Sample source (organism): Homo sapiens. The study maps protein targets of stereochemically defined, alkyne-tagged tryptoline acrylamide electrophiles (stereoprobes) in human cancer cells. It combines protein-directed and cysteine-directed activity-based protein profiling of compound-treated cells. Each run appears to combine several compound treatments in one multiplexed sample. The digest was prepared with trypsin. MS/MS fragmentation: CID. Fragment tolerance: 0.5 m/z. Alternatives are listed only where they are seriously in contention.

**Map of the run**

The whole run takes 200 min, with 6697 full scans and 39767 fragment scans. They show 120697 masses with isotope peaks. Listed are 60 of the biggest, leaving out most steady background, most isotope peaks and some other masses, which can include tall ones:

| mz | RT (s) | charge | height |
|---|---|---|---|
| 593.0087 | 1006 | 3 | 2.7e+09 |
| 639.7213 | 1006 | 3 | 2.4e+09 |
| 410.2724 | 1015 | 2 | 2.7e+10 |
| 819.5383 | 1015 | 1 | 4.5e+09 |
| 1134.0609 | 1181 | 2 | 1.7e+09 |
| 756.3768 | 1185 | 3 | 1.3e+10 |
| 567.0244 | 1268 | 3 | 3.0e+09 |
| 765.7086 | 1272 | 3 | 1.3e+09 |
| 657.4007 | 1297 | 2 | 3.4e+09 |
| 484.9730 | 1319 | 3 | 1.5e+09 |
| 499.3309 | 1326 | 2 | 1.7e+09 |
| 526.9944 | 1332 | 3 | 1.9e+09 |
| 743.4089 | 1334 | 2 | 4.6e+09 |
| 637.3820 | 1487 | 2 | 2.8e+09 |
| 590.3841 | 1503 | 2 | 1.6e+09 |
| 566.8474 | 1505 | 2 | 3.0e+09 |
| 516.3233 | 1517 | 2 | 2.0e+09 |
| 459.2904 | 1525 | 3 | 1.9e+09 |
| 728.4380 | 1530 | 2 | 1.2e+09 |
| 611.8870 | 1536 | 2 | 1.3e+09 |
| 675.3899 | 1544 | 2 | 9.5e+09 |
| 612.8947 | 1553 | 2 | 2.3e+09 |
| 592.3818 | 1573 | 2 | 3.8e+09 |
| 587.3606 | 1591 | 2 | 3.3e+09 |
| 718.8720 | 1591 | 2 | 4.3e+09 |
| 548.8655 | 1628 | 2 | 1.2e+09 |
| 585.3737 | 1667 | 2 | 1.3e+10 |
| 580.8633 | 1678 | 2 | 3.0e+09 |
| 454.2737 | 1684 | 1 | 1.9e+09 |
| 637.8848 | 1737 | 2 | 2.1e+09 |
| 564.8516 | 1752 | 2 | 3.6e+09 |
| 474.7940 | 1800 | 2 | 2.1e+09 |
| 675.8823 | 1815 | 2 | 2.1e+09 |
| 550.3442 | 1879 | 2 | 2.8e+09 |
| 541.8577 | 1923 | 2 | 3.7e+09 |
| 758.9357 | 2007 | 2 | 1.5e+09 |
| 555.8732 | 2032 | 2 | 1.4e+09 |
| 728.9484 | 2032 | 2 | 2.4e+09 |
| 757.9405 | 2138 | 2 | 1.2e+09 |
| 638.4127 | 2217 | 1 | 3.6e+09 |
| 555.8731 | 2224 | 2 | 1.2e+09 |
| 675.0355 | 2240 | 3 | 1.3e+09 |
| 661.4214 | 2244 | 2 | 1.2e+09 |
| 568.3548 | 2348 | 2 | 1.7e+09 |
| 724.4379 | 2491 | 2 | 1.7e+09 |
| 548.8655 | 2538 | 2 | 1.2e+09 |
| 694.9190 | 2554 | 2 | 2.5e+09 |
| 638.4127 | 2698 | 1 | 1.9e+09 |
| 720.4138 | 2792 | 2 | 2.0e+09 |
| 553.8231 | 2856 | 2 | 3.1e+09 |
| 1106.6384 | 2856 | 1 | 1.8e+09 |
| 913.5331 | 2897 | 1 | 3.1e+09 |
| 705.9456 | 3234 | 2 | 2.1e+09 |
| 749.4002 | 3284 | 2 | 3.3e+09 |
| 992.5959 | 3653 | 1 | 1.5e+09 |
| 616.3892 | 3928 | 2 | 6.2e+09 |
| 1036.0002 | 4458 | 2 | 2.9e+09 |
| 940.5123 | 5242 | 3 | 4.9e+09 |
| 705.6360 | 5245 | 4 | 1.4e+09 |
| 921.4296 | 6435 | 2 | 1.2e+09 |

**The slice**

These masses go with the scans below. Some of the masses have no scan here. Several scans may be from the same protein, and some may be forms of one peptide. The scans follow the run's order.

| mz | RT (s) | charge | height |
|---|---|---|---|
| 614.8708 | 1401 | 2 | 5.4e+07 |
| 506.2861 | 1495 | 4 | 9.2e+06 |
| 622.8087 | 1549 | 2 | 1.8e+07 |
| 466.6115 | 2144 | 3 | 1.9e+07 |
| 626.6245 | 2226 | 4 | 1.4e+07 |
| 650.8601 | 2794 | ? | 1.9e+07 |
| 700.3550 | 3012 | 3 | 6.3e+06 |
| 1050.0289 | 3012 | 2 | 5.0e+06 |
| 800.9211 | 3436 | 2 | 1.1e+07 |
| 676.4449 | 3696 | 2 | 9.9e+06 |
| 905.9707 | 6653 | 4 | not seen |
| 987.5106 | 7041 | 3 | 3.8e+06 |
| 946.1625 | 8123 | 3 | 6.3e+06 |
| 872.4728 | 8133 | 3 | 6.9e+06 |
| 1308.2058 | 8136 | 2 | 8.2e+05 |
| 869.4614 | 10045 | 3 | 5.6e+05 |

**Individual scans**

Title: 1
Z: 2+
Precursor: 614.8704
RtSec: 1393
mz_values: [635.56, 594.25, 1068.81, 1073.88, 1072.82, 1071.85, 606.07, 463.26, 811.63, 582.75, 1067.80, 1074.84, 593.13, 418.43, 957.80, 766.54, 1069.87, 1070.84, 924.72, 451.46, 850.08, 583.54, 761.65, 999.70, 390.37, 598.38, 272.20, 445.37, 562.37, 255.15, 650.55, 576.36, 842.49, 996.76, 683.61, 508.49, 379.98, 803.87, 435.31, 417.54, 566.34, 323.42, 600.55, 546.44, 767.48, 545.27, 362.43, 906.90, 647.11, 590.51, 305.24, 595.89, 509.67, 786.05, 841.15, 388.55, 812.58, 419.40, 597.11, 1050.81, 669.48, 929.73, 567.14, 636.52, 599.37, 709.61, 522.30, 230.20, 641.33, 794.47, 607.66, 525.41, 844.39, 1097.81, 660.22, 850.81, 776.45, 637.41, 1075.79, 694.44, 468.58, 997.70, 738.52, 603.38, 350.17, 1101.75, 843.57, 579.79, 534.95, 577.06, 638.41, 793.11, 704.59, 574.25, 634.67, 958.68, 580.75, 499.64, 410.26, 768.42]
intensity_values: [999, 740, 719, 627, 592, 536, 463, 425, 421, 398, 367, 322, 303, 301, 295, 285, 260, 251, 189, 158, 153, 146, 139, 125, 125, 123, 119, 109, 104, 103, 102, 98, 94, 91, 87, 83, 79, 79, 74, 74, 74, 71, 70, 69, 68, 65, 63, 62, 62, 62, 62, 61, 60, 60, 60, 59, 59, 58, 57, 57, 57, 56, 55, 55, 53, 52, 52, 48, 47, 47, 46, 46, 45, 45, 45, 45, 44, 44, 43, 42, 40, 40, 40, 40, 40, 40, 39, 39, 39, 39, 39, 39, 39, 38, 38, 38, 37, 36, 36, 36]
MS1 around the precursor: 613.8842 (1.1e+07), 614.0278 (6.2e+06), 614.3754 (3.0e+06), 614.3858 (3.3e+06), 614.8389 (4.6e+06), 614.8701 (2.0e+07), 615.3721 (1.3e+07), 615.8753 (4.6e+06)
Call: (+304.21)-LQTGGPVPR (prob. 0.95)
Protein: MAP3K12-binding inhibitory protein 1 (MBIP, Q9NS73)
Fragment annotation: y2 at 272.20, a1 at 390.37, b1 at 418.43, b1 iso1 at 419.40, y4-NH3 at 451.46, y5-NH3 at 508.49, y5 at 525.41, b2 at 546.44, precursor-H2O++ at 606.07, y7 at 683.61, b4 at 704.59, b5 at 761.65, y8 at 811.63, y8 iso1 at 812.58, a7 at 929.73, b7 at 957.80, b7 iso1 at 958.68

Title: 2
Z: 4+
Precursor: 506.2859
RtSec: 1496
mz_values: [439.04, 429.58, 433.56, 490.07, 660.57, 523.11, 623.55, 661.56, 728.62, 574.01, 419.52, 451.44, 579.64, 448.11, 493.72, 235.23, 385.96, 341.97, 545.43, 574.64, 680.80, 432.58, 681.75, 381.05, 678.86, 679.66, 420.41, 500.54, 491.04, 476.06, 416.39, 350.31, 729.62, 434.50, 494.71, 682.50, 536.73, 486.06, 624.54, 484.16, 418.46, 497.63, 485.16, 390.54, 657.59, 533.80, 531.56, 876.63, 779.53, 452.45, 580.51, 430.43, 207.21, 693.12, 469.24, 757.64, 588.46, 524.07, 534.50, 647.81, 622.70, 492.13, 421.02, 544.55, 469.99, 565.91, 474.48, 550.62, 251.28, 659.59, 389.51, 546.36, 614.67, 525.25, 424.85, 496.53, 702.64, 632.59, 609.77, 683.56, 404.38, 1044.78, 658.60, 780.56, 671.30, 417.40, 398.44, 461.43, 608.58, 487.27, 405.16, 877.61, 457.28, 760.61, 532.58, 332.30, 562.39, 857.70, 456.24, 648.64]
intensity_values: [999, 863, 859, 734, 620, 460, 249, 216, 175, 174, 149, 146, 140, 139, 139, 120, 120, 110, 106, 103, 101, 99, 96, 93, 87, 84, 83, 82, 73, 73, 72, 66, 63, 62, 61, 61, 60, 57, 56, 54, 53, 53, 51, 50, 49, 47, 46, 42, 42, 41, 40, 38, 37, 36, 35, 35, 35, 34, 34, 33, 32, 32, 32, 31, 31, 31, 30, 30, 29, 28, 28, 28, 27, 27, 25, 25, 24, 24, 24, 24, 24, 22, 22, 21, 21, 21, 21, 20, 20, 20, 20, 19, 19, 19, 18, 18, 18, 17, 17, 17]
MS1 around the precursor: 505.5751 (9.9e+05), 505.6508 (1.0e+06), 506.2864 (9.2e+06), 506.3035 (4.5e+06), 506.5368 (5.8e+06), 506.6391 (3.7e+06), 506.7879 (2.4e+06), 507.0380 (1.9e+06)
Call: (+304.21)-ALPAAHIPAPPHEGSPR (prob. 0.99)
Protein: Zinc finger protein with KRAB and SCAN domains 1 (ZKSCAN1, P17029)
Fragment annotation: y12+++ at 432.58, b6++ at 433.56, y8++ at 439.04, a2 at 461.43, b7++ at 490.07, y10++ at 523.11, y5 at 545.43, y5 iso1 at 546.36, b9++ at 574.01, y11++ at 579.64, b5 at 728.62, b5 iso1 at 729.62

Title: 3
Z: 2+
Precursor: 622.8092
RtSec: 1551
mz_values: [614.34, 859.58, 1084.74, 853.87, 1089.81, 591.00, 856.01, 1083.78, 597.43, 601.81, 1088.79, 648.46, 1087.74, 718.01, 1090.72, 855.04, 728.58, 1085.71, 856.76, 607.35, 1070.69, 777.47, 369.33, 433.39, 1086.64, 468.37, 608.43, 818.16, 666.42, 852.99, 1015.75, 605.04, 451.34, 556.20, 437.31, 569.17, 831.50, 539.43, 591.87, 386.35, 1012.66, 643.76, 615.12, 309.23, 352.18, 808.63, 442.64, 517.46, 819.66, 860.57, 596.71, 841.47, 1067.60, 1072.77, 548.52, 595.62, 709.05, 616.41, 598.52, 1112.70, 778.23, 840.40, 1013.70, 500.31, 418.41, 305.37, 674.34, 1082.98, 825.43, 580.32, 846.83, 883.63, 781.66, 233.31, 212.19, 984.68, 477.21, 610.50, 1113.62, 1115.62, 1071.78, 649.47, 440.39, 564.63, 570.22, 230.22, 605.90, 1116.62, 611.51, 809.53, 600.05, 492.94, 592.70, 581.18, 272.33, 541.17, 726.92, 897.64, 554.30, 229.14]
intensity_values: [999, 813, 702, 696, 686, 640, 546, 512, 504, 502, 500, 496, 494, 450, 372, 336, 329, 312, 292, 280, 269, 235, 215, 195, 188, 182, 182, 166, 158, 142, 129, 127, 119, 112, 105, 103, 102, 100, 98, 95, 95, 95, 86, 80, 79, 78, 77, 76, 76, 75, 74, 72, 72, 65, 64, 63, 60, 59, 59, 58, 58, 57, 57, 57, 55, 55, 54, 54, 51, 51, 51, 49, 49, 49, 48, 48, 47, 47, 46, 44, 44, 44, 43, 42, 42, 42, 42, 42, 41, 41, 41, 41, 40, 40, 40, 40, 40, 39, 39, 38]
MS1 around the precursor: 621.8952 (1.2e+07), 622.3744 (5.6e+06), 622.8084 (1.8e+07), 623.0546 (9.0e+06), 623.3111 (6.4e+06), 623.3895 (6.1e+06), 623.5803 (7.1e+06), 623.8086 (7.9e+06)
Call: (+304.21)-YEMMPNR (prob. 0.99)
Protein: NF-kappa-B-repressing factor (NKRF, O15226)
Fragment annotation: y2-NH3 at 272.33, y3-NH3 at 369.33, y3 at 386.35, a1 at 440.39, b1 at 468.37, y4 at 517.46, b2 at 597.43, b2 iso1 at 598.52, y5 at 648.46, y5 iso1 at 649.47, b3 at 728.58, y6 at 777.47, b4-H2O at 841.47, b4 at 859.58, b4 iso1 at 860.57, b6 at 1070.69, b6 iso1 at 1071.78

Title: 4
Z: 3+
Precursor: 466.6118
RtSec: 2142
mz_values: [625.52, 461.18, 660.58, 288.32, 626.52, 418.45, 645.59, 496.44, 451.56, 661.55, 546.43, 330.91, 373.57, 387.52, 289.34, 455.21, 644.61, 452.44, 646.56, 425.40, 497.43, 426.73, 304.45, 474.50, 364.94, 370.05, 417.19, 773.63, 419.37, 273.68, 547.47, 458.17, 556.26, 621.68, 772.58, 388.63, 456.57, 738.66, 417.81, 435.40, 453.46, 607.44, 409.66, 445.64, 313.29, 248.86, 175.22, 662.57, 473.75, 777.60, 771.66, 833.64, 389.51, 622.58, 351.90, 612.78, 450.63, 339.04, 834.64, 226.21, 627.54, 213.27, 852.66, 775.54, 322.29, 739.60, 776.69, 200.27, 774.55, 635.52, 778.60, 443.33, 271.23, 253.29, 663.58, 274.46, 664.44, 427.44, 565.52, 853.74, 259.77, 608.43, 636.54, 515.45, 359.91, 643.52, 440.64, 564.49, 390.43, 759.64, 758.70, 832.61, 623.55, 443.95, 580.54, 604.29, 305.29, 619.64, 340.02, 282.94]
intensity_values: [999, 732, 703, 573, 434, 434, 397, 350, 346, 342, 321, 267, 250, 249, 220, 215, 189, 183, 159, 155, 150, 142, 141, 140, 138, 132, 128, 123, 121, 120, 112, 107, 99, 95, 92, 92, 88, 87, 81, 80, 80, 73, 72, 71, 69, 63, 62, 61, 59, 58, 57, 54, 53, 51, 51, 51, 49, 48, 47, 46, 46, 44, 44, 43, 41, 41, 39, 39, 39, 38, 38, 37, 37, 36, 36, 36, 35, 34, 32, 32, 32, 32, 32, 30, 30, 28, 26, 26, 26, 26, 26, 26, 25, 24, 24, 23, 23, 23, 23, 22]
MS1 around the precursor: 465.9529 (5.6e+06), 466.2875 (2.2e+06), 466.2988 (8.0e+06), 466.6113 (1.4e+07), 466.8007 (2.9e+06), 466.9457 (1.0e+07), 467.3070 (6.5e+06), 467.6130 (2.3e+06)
Call: (+304.21)-LQNIEAHLR (prob. 0.99)
Protein: MAP3K12-binding inhibitory protein 1 (MBIP, Q9NS73)
Fragment annotation: y1 at 175.22, y2 at 288.32, y5-H2O++ at 304.45, y5++ at 313.29, y6++ at 370.05, b4++ at 387.52, b1 at 418.45, b1 iso1 at 419.37, y3 at 425.40, y7++ at 426.73, y4 at 496.44, y4 iso1 at 497.43, b2 at 546.43, b2 iso1 at 547.47, b7++ at 556.26, y5 at 625.52, y5 iso1 at 626.52, b3-NH3 at 643.52, b3 at 660.58, b3 iso1 at 661.55, y6 at 738.66, y6 iso1 at 739.60, b4 at 773.63, b4 iso1 at 774.55, y7 at 852.66

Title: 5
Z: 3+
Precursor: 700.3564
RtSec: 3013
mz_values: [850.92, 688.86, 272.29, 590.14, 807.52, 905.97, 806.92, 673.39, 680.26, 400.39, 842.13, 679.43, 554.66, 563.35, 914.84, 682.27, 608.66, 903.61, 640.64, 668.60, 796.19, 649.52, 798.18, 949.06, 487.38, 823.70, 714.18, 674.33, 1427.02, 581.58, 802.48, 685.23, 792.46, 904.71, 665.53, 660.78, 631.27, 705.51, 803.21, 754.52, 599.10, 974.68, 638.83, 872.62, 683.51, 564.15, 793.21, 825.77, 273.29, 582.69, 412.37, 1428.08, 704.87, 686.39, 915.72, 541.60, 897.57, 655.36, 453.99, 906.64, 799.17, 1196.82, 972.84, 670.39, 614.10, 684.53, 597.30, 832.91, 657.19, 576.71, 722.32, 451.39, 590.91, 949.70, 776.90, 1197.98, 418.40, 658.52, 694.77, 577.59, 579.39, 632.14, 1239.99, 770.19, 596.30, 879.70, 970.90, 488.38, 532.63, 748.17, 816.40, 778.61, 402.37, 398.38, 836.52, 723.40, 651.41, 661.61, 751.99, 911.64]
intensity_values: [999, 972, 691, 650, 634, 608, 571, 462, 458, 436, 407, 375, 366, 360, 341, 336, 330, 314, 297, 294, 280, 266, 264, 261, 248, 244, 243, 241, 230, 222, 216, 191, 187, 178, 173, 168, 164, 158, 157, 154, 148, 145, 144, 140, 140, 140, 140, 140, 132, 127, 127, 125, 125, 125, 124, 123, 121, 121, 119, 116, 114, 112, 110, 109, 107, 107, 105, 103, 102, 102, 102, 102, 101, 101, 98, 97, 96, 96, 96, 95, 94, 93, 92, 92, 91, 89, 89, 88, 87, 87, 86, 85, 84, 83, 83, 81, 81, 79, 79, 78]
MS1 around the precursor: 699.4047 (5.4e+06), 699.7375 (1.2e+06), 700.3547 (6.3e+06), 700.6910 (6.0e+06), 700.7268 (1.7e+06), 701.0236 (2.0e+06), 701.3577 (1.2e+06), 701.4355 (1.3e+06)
Call: (+304.21)-LNAGYSNTATEWSQPR (prob. 0.99)
Protein: WD repeat and HMG-box DNA-binding protein 1 (WDHD1, O75717)
Fragment annotation: y2 at 272.29, y3 at 400.39, b1 at 418.40, y4 at 487.38, y4 iso1 at 488.38, b8-H2O++ at 554.66, b8++ at 563.35, b9-H2O++ at 590.14, b9++ at 599.10, y11++ at 638.83, b10++ at 649.52, y5 at 673.39, y5 iso1 at 674.33, precursor-H2O+++ at 694.77, b11++ at 714.18, b12-H2O++ at 798.18, y6 at 802.48, b12++ at 806.92, y7 at 903.61, y7 iso1 at 904.71, b14++ at 914.84

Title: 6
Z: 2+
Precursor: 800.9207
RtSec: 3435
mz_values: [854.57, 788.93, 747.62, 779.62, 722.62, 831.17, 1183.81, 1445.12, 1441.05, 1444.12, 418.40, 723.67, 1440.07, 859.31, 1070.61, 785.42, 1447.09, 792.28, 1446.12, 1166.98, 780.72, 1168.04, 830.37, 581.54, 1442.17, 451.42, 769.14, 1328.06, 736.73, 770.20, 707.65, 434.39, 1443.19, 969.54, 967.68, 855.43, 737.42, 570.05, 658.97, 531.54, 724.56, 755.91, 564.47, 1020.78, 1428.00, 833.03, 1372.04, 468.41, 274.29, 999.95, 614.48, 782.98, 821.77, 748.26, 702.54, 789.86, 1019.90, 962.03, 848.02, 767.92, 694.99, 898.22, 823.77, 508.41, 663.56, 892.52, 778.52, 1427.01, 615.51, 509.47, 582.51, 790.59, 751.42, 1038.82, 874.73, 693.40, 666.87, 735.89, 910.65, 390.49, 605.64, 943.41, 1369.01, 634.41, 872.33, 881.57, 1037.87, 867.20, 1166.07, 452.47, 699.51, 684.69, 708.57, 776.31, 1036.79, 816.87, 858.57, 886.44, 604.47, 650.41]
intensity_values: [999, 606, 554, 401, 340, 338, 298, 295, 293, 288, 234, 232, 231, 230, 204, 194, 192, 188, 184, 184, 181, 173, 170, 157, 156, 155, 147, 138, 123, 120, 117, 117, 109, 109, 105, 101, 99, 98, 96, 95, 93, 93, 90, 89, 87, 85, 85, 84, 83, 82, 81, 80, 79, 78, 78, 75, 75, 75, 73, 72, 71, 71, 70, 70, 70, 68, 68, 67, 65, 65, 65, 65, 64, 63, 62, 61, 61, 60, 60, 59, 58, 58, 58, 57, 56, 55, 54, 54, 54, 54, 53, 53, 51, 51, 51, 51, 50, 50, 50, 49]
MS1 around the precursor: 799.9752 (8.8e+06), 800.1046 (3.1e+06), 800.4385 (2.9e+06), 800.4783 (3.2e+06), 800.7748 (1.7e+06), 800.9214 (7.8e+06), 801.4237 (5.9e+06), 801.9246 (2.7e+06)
Call: (+304.21)-LLTDGYAC(+57.02)EVR (prob. 0.99)
Protein: NF-kappa-B-repressing factor (NKRF, O15226)
Fragment annotation: y2 at 274.29, b1 at 418.40, b2 at 531.54, a3 at 604.47, b3-H2O at 614.48, y5 at 634.41, b4 at 747.62, precursor-H2O++ at 792.28, y7 at 854.57, y7 iso1 at 855.43, b6 at 967.68, y8 at 969.54, b7-H2O at 1020.78, b7 at 1038.82, y9 at 1070.61, y10 at 1183.81

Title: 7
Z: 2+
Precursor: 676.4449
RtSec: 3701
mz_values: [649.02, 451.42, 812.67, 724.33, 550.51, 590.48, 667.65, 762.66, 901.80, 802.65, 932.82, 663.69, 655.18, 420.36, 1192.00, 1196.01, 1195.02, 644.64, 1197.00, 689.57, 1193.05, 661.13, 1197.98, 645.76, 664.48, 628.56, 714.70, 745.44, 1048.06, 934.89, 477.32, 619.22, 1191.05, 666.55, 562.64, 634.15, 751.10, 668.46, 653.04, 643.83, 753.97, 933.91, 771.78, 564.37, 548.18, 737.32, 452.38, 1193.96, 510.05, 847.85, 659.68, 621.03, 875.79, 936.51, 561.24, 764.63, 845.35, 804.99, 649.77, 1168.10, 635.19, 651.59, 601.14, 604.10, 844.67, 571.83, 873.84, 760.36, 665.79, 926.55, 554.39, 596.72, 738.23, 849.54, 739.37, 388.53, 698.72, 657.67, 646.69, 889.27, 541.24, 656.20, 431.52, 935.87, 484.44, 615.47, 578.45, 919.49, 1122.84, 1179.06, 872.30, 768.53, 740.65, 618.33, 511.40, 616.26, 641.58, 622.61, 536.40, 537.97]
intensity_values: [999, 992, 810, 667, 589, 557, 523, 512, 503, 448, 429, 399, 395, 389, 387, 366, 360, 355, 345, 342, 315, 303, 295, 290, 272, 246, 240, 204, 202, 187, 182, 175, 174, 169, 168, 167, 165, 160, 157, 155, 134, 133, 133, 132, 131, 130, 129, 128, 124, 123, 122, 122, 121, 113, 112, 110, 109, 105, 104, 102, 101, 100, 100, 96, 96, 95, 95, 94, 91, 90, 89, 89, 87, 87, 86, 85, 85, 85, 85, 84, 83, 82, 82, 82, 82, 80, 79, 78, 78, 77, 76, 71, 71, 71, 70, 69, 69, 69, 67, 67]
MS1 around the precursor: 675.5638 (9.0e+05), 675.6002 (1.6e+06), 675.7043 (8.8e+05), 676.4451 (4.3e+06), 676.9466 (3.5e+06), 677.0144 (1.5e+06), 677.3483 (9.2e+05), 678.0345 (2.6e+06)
Call: (+304.21)-DGIVIVK(+304.21) (prob. 0.99)
Protein: Zinc finger protein with KRAB and SCAN domains 1 (ZKSCAN1, P17029)
Fragment annotation: b1 at 420.36, y1 at 451.42, y1 iso1 at 452.38, b2 at 477.32, y2 at 550.51, b3 at 590.48, y3 at 663.69, precursor-H2O++ at 667.65, b4 at 689.57, y4 at 762.66, b5 at 802.65, y5 at 875.79, b6 at 901.80, y6 at 932.82, y6 iso1 at 933.91

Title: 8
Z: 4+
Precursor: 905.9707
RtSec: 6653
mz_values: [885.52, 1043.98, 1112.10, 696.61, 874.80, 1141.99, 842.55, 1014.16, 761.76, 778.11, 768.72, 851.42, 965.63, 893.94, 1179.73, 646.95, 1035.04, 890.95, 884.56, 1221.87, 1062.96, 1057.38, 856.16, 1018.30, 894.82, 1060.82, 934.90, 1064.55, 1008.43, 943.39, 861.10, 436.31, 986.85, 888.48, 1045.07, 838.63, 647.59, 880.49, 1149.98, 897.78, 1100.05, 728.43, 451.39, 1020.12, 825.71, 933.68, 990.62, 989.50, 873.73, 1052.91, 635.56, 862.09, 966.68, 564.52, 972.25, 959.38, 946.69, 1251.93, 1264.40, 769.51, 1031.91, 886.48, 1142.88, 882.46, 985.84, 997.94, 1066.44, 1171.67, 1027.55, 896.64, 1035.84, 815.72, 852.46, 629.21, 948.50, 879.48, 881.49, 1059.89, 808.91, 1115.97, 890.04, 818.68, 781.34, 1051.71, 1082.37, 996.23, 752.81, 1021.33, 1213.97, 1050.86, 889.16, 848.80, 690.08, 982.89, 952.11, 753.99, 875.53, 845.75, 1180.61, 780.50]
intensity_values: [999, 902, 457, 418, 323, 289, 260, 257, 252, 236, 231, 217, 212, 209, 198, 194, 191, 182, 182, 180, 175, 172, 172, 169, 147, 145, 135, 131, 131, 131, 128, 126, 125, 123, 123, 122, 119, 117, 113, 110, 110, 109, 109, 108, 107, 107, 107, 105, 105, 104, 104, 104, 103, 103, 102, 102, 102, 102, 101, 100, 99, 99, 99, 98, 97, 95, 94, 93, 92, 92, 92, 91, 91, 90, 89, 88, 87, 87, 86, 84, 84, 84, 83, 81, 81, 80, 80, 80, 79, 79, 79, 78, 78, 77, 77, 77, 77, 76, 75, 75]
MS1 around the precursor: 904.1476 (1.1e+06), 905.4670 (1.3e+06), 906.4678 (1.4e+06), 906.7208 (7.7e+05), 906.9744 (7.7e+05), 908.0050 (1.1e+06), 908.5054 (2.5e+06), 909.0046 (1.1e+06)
Call: (+304.21)-DIK(+304.21)DLVVYENSSNPVC(+57.02)TLNDTAQFNR (prob. 0.99)
Protein: NF-kappa-B-repressing factor (NKRF, O15226)
Fragment annotation: y3 at 436.31, y4 at 564.52, y5 at 635.56, b7++ at 696.61, y13++ at 768.72, y14++ at 825.71, y7 at 851.42, y7 iso1 at 852.46, b3 or y8 at 965.63, b12++ at 986.85, b13++ at 1043.98, b15++ at 1141.99, y10 at 1179.73, y10 iso1 at 1180.61, b16++ at 1221.87

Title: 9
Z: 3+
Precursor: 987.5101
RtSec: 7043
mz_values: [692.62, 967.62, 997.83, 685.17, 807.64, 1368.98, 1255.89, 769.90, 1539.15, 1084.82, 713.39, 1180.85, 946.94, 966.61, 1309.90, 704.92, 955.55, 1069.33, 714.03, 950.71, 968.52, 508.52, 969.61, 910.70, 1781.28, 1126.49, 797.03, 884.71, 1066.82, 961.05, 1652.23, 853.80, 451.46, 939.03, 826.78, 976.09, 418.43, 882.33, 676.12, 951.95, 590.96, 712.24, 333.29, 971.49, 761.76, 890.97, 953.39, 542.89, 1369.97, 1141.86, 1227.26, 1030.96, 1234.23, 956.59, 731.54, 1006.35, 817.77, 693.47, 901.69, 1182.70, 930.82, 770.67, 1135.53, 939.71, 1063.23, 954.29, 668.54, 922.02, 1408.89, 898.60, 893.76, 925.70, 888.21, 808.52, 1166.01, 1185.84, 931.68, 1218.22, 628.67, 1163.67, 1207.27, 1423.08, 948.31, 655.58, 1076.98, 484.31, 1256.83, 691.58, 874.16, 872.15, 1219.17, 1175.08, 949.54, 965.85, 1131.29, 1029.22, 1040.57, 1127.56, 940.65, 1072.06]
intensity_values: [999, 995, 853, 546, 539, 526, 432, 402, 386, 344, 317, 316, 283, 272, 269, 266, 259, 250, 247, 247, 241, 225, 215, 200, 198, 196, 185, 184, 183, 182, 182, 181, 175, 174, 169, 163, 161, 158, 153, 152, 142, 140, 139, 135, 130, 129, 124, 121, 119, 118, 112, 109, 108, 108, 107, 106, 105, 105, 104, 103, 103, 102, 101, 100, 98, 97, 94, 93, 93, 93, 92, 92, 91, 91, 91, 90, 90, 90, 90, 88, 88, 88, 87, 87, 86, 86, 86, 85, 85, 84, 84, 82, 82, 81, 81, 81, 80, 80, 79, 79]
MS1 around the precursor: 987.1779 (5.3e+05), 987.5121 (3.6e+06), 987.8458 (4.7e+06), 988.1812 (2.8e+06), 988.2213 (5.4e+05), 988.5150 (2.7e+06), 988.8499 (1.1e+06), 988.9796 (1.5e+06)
Call: (+304.21)-ISYTDAEGNLGLLENVC(+57.02)DPSGK(+304.21) (prob. 0.99)
Protein: WD repeat and HMG-box DNA-binding protein 1 (WDHD1, O75717)
Fragment annotation: b1 at 418.43, y1 at 451.46, y2 at 508.52, y9++ at 655.58, b3 at 668.54, b10++ at 685.17, y4 at 692.62, y4 iso1 at 693.47, y10++ at 712.24, b11++ at 713.39, b12++ or b4 at 769.90, y12++ at 797.03, y5 at 807.64, y5 iso1 at 808.52, b13++ at 826.78, y13++ at 853.80, b14-H2O++ at 882.33, b5 at 884.71, y14++ at 910.70, b15++ at 948.31, y6-NH3 at 950.71, b6 at 955.55, b6 iso1 at 956.59, y6 at 967.62, y6 iso1 at 968.52, b16++ at 997.83, y7 at 1066.82, b7 at 1084.82, b18-H2O++ at 1126.49, b18++ at 1135.53, b8 at 1141.86, y8 at 1180.85, b20++ at 1227.26, b9 or b21++ at 1255.89, y9 at 1309.90, b10 at 1368.98, b10 iso1 at 1369.97, y10 at 1423.08, b12 at 1539.15, b13 at 1652.23, b14 at 1781.28

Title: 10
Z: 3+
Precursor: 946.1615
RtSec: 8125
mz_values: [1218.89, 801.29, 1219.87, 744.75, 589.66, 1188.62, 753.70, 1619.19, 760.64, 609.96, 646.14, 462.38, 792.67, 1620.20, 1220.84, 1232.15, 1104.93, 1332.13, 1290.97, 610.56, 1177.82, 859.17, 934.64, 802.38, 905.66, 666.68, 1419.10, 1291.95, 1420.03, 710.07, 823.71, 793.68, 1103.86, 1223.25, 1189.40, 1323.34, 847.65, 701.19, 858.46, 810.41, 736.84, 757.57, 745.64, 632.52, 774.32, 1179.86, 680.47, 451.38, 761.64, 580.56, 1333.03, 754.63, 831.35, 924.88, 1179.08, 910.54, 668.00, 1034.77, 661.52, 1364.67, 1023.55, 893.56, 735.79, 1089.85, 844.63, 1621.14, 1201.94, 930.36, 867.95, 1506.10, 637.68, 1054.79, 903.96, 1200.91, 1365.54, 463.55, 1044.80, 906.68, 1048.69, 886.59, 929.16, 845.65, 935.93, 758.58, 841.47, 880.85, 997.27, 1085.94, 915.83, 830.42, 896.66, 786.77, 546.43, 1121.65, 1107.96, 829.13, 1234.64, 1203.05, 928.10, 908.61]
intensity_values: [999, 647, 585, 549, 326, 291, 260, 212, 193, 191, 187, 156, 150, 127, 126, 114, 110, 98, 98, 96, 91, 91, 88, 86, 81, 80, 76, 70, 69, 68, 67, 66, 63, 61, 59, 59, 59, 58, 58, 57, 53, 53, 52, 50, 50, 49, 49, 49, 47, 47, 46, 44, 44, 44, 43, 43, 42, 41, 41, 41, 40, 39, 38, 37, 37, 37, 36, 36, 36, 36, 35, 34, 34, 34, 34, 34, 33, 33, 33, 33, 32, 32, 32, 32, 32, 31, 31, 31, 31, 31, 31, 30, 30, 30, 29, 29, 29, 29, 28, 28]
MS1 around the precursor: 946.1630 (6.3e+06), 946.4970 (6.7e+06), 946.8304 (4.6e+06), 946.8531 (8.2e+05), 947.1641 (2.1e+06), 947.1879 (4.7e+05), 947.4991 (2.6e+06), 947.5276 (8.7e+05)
Call: (+304.21)-QLDVSSNELQSLPSELC(+57.02)GLSSLR (prob. 0.99)
Protein: Leucine-rich repeat and calponin homology domain-containing protein 4 (LRCH4, O75427)
Fragment annotation: y4 at 462.38, y4 iso1 at 463.55, b2 at 546.43, b8++ at 589.66, y11++ at 609.96, y6 at 632.52, b9++ at 646.14, b3 at 661.52, y12++ at 666.68, b11-H2O++ at 744.75, b11++ at 753.70, b4 at 760.64, b4 iso1 at 761.64, y7 at 792.67, y7 iso1 at 793.68, b12-H2O++ at 801.29, b5 at 847.65, y8 at 905.66, y8 iso1 at 906.68, b6 at 934.64, y9 at 1034.77, b7 at 1048.69, y10 at 1121.65, b8 at 1177.82, y11 at 1218.89, y11 iso1 at 1219.87, b9 at 1290.97, b9 iso1 at 1291.95, b22++ at 1332.13, b11 at 1506.10, b12 at 1619.19, b12 iso1 at 1620.20

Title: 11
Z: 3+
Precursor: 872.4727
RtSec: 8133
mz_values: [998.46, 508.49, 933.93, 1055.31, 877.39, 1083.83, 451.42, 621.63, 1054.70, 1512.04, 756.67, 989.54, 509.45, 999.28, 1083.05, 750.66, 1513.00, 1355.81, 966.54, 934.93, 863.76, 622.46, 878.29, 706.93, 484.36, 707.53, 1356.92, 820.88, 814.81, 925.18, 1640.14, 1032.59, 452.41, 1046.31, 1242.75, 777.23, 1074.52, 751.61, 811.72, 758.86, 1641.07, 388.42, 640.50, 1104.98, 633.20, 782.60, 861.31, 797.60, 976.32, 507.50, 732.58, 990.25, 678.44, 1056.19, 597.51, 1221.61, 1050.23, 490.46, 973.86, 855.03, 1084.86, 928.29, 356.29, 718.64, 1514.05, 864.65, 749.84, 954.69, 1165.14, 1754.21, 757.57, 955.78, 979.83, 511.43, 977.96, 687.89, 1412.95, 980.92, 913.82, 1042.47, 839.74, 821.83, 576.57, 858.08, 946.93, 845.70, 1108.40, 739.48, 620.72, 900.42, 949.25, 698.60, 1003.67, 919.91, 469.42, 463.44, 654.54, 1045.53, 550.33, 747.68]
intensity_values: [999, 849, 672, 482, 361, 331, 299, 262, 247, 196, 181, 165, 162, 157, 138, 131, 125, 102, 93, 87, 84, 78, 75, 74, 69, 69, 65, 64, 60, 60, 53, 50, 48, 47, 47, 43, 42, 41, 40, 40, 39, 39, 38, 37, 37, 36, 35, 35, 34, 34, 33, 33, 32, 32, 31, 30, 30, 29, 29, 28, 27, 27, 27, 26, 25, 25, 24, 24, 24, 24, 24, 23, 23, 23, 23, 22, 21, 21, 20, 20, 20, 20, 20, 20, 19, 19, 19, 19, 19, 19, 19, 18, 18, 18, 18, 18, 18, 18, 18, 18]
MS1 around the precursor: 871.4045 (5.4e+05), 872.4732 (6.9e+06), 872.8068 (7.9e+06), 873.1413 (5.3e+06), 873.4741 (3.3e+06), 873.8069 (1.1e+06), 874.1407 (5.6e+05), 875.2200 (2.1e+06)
Call: (+304.21)-GTGFDGDQC(+57.02)LGVQLLELGK(+304.21) (prob. 0.99)
Protein: WD repeat and HMG-box DNA-binding protein 1 (WDHD1, O75717)
Fragment annotation: y1 at 451.42, y1 iso1 at 452.41, b2 at 463.44, y2-H2O at 490.46, y2 at 508.49, y2 iso1 at 509.45, y3 at 621.63, y3 iso1 at 622.46, y4-H2O at 732.58, y4 at 750.66, y4 iso1 at 751.61, b12++ at 756.67, b5 at 782.60, y5 at 863.76, y5 iso1 at 864.65, b14++ at 877.39, b15++ at 933.93, b7 at 954.69, b16++ at 998.46, b17++ or a8 at 1054.70, b18++ at 1083.05, y7 at 1104.98, b9 at 1242.75, b10 at 1355.81, b10 iso1 at 1356.92, b11 at 1412.95, b12 at 1512.04, b12 iso1 at 1513.00

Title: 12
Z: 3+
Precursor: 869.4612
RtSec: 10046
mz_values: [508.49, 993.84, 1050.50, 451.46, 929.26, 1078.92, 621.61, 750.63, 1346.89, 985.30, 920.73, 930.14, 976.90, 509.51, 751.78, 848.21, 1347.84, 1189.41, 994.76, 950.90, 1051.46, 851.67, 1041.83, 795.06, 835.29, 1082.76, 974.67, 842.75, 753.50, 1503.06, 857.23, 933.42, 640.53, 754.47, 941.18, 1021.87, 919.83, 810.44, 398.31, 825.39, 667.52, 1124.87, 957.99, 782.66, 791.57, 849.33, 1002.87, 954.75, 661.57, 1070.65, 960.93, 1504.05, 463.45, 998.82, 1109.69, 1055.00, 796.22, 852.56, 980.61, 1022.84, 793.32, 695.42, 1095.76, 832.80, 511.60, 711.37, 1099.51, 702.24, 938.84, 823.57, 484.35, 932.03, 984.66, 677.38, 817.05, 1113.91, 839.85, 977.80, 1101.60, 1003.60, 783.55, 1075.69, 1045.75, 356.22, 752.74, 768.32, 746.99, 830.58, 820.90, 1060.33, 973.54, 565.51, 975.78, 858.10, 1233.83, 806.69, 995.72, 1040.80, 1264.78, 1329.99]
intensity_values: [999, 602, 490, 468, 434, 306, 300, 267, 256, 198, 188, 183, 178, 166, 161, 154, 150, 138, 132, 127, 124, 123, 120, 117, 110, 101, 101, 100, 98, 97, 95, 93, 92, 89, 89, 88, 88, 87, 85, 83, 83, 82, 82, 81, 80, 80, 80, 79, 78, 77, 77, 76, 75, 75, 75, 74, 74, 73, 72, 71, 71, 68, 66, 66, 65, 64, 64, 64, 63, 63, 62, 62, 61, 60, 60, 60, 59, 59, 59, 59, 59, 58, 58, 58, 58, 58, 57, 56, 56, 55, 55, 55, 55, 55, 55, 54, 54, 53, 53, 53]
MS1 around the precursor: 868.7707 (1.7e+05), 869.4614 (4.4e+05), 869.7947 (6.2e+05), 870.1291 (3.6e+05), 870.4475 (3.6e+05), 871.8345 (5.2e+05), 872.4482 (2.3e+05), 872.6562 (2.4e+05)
Compared with scan 11, the neutral mass is about 9.03 Da lighter. The peaks in common include that scan's b2, b5, b7, y1, y2, y3 and y4. Shifted by that mass, divided by the ion's charge: scan 11's b15++ to 929.26, b16++ to 993.84, b18++ to 1078.92.
Call: (+304.21)-GTGFDGDQC(+47.98)LGVQLLELGK(+304.21) (prob. 0.75)
Protein: WD repeat and HMG-box DNA-binding protein 1 (WDHD1, O75717), if the peptide is right
Fragment annotation: y1 at 451.46, b2 at 463.45, y2 at 508.49, y2 iso1 at 509.51, y3 at 621.61, b4 at 667.52, y4 at 750.63, y4 iso1 at 751.78, b5 at 782.66, b15++ at 929.26, b7 at 954.75, y6 at 976.90, y6 iso1 at 977.80, b16-H2O++ at 984.66, b16++ at 993.84, b17++ at 1050.50, b18++ at 1078.92, b8 at 1082.76

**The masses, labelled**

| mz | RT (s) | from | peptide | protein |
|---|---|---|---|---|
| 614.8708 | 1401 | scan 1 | (+304.21)-LQTGGPVPR | MBIP |
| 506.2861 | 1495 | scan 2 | (+304.21)-ALPAAHIPAPPHEGSPR | ZKSCAN1 |
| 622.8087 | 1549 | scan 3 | (+304.21)-YEMMPNR | NKRF |
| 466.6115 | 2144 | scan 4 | (+304.21)-LQNIEAHLR | MBIP |
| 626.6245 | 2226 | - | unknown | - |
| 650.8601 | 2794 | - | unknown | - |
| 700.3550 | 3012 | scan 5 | (+304.21)-LNAGYSNTATEWSQPR | WDHD1 |
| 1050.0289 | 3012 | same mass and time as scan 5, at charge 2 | (+304.21)-LNAGYSNTATEWSQPR | WDHD1 |
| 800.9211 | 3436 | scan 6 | (+304.21)-LLTDGYAC(+57.02)EVR | NKRF |
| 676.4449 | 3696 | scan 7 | (+304.21)-DGIVIVK(+304.21) | ZKSCAN1 |
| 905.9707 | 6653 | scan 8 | (+304.21)-DIK(+304.21)DLVVYENSSNPVC(+57.02)TLNDTAQFNR | NKRF |
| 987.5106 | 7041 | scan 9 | (+304.21)-ISYTDAEGNLGLLENVC(+57.02)DPSGK(+304.21) | WDHD1 |
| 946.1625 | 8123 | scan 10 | (+304.21)-QLDVSSNELQSLPSELC(+57.02)GLSSLR | LRCH4 |
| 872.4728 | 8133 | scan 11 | (+304.21)-GTGFDGDQC(+57.02)LGVQLLELGK(+304.21) | WDHD1 |
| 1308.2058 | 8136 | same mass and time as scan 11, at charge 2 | (+304.21)-GTGFDGDQC(+57.02)LGVQLLELGK(+304.21) | WDHD1 |
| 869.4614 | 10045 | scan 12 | (+304.21)-GTGFDGDQC(+47.98)LGVQLLELGK(+304.21) (uncertain) | WDHD1, if the peptide is right |

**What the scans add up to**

- Scans 1 and 4: 2 peptides of MAP3K12-binding inhibitory protein 1 (MBIP, Q9NS73). These scans cover residues 252-269 of its 344 residues.
- Scans 2 and 7: 2 peptides of Zinc finger protein with KRAB and SCAN domains 1 (ZKSCAN1, P17029). These scans cover residues 21-27 and 194-210 of its 563 residues.
- Scans 3, 6 and 8: 3 peptides of NF-kappa-B-repressing factor (NKRF, O15226). These scans cover residues 235-245, 368-374 and 438-463 of its 690 residues.
- Scans 5, 9 and 11: 3 peptides of WD repeat and HMG-box DNA-binding protein 1 (WDHD1, O75717). These scans cover residues 288-309, 590-608 and 841-856 of its 1129 residues. Scan 12 may belong here too.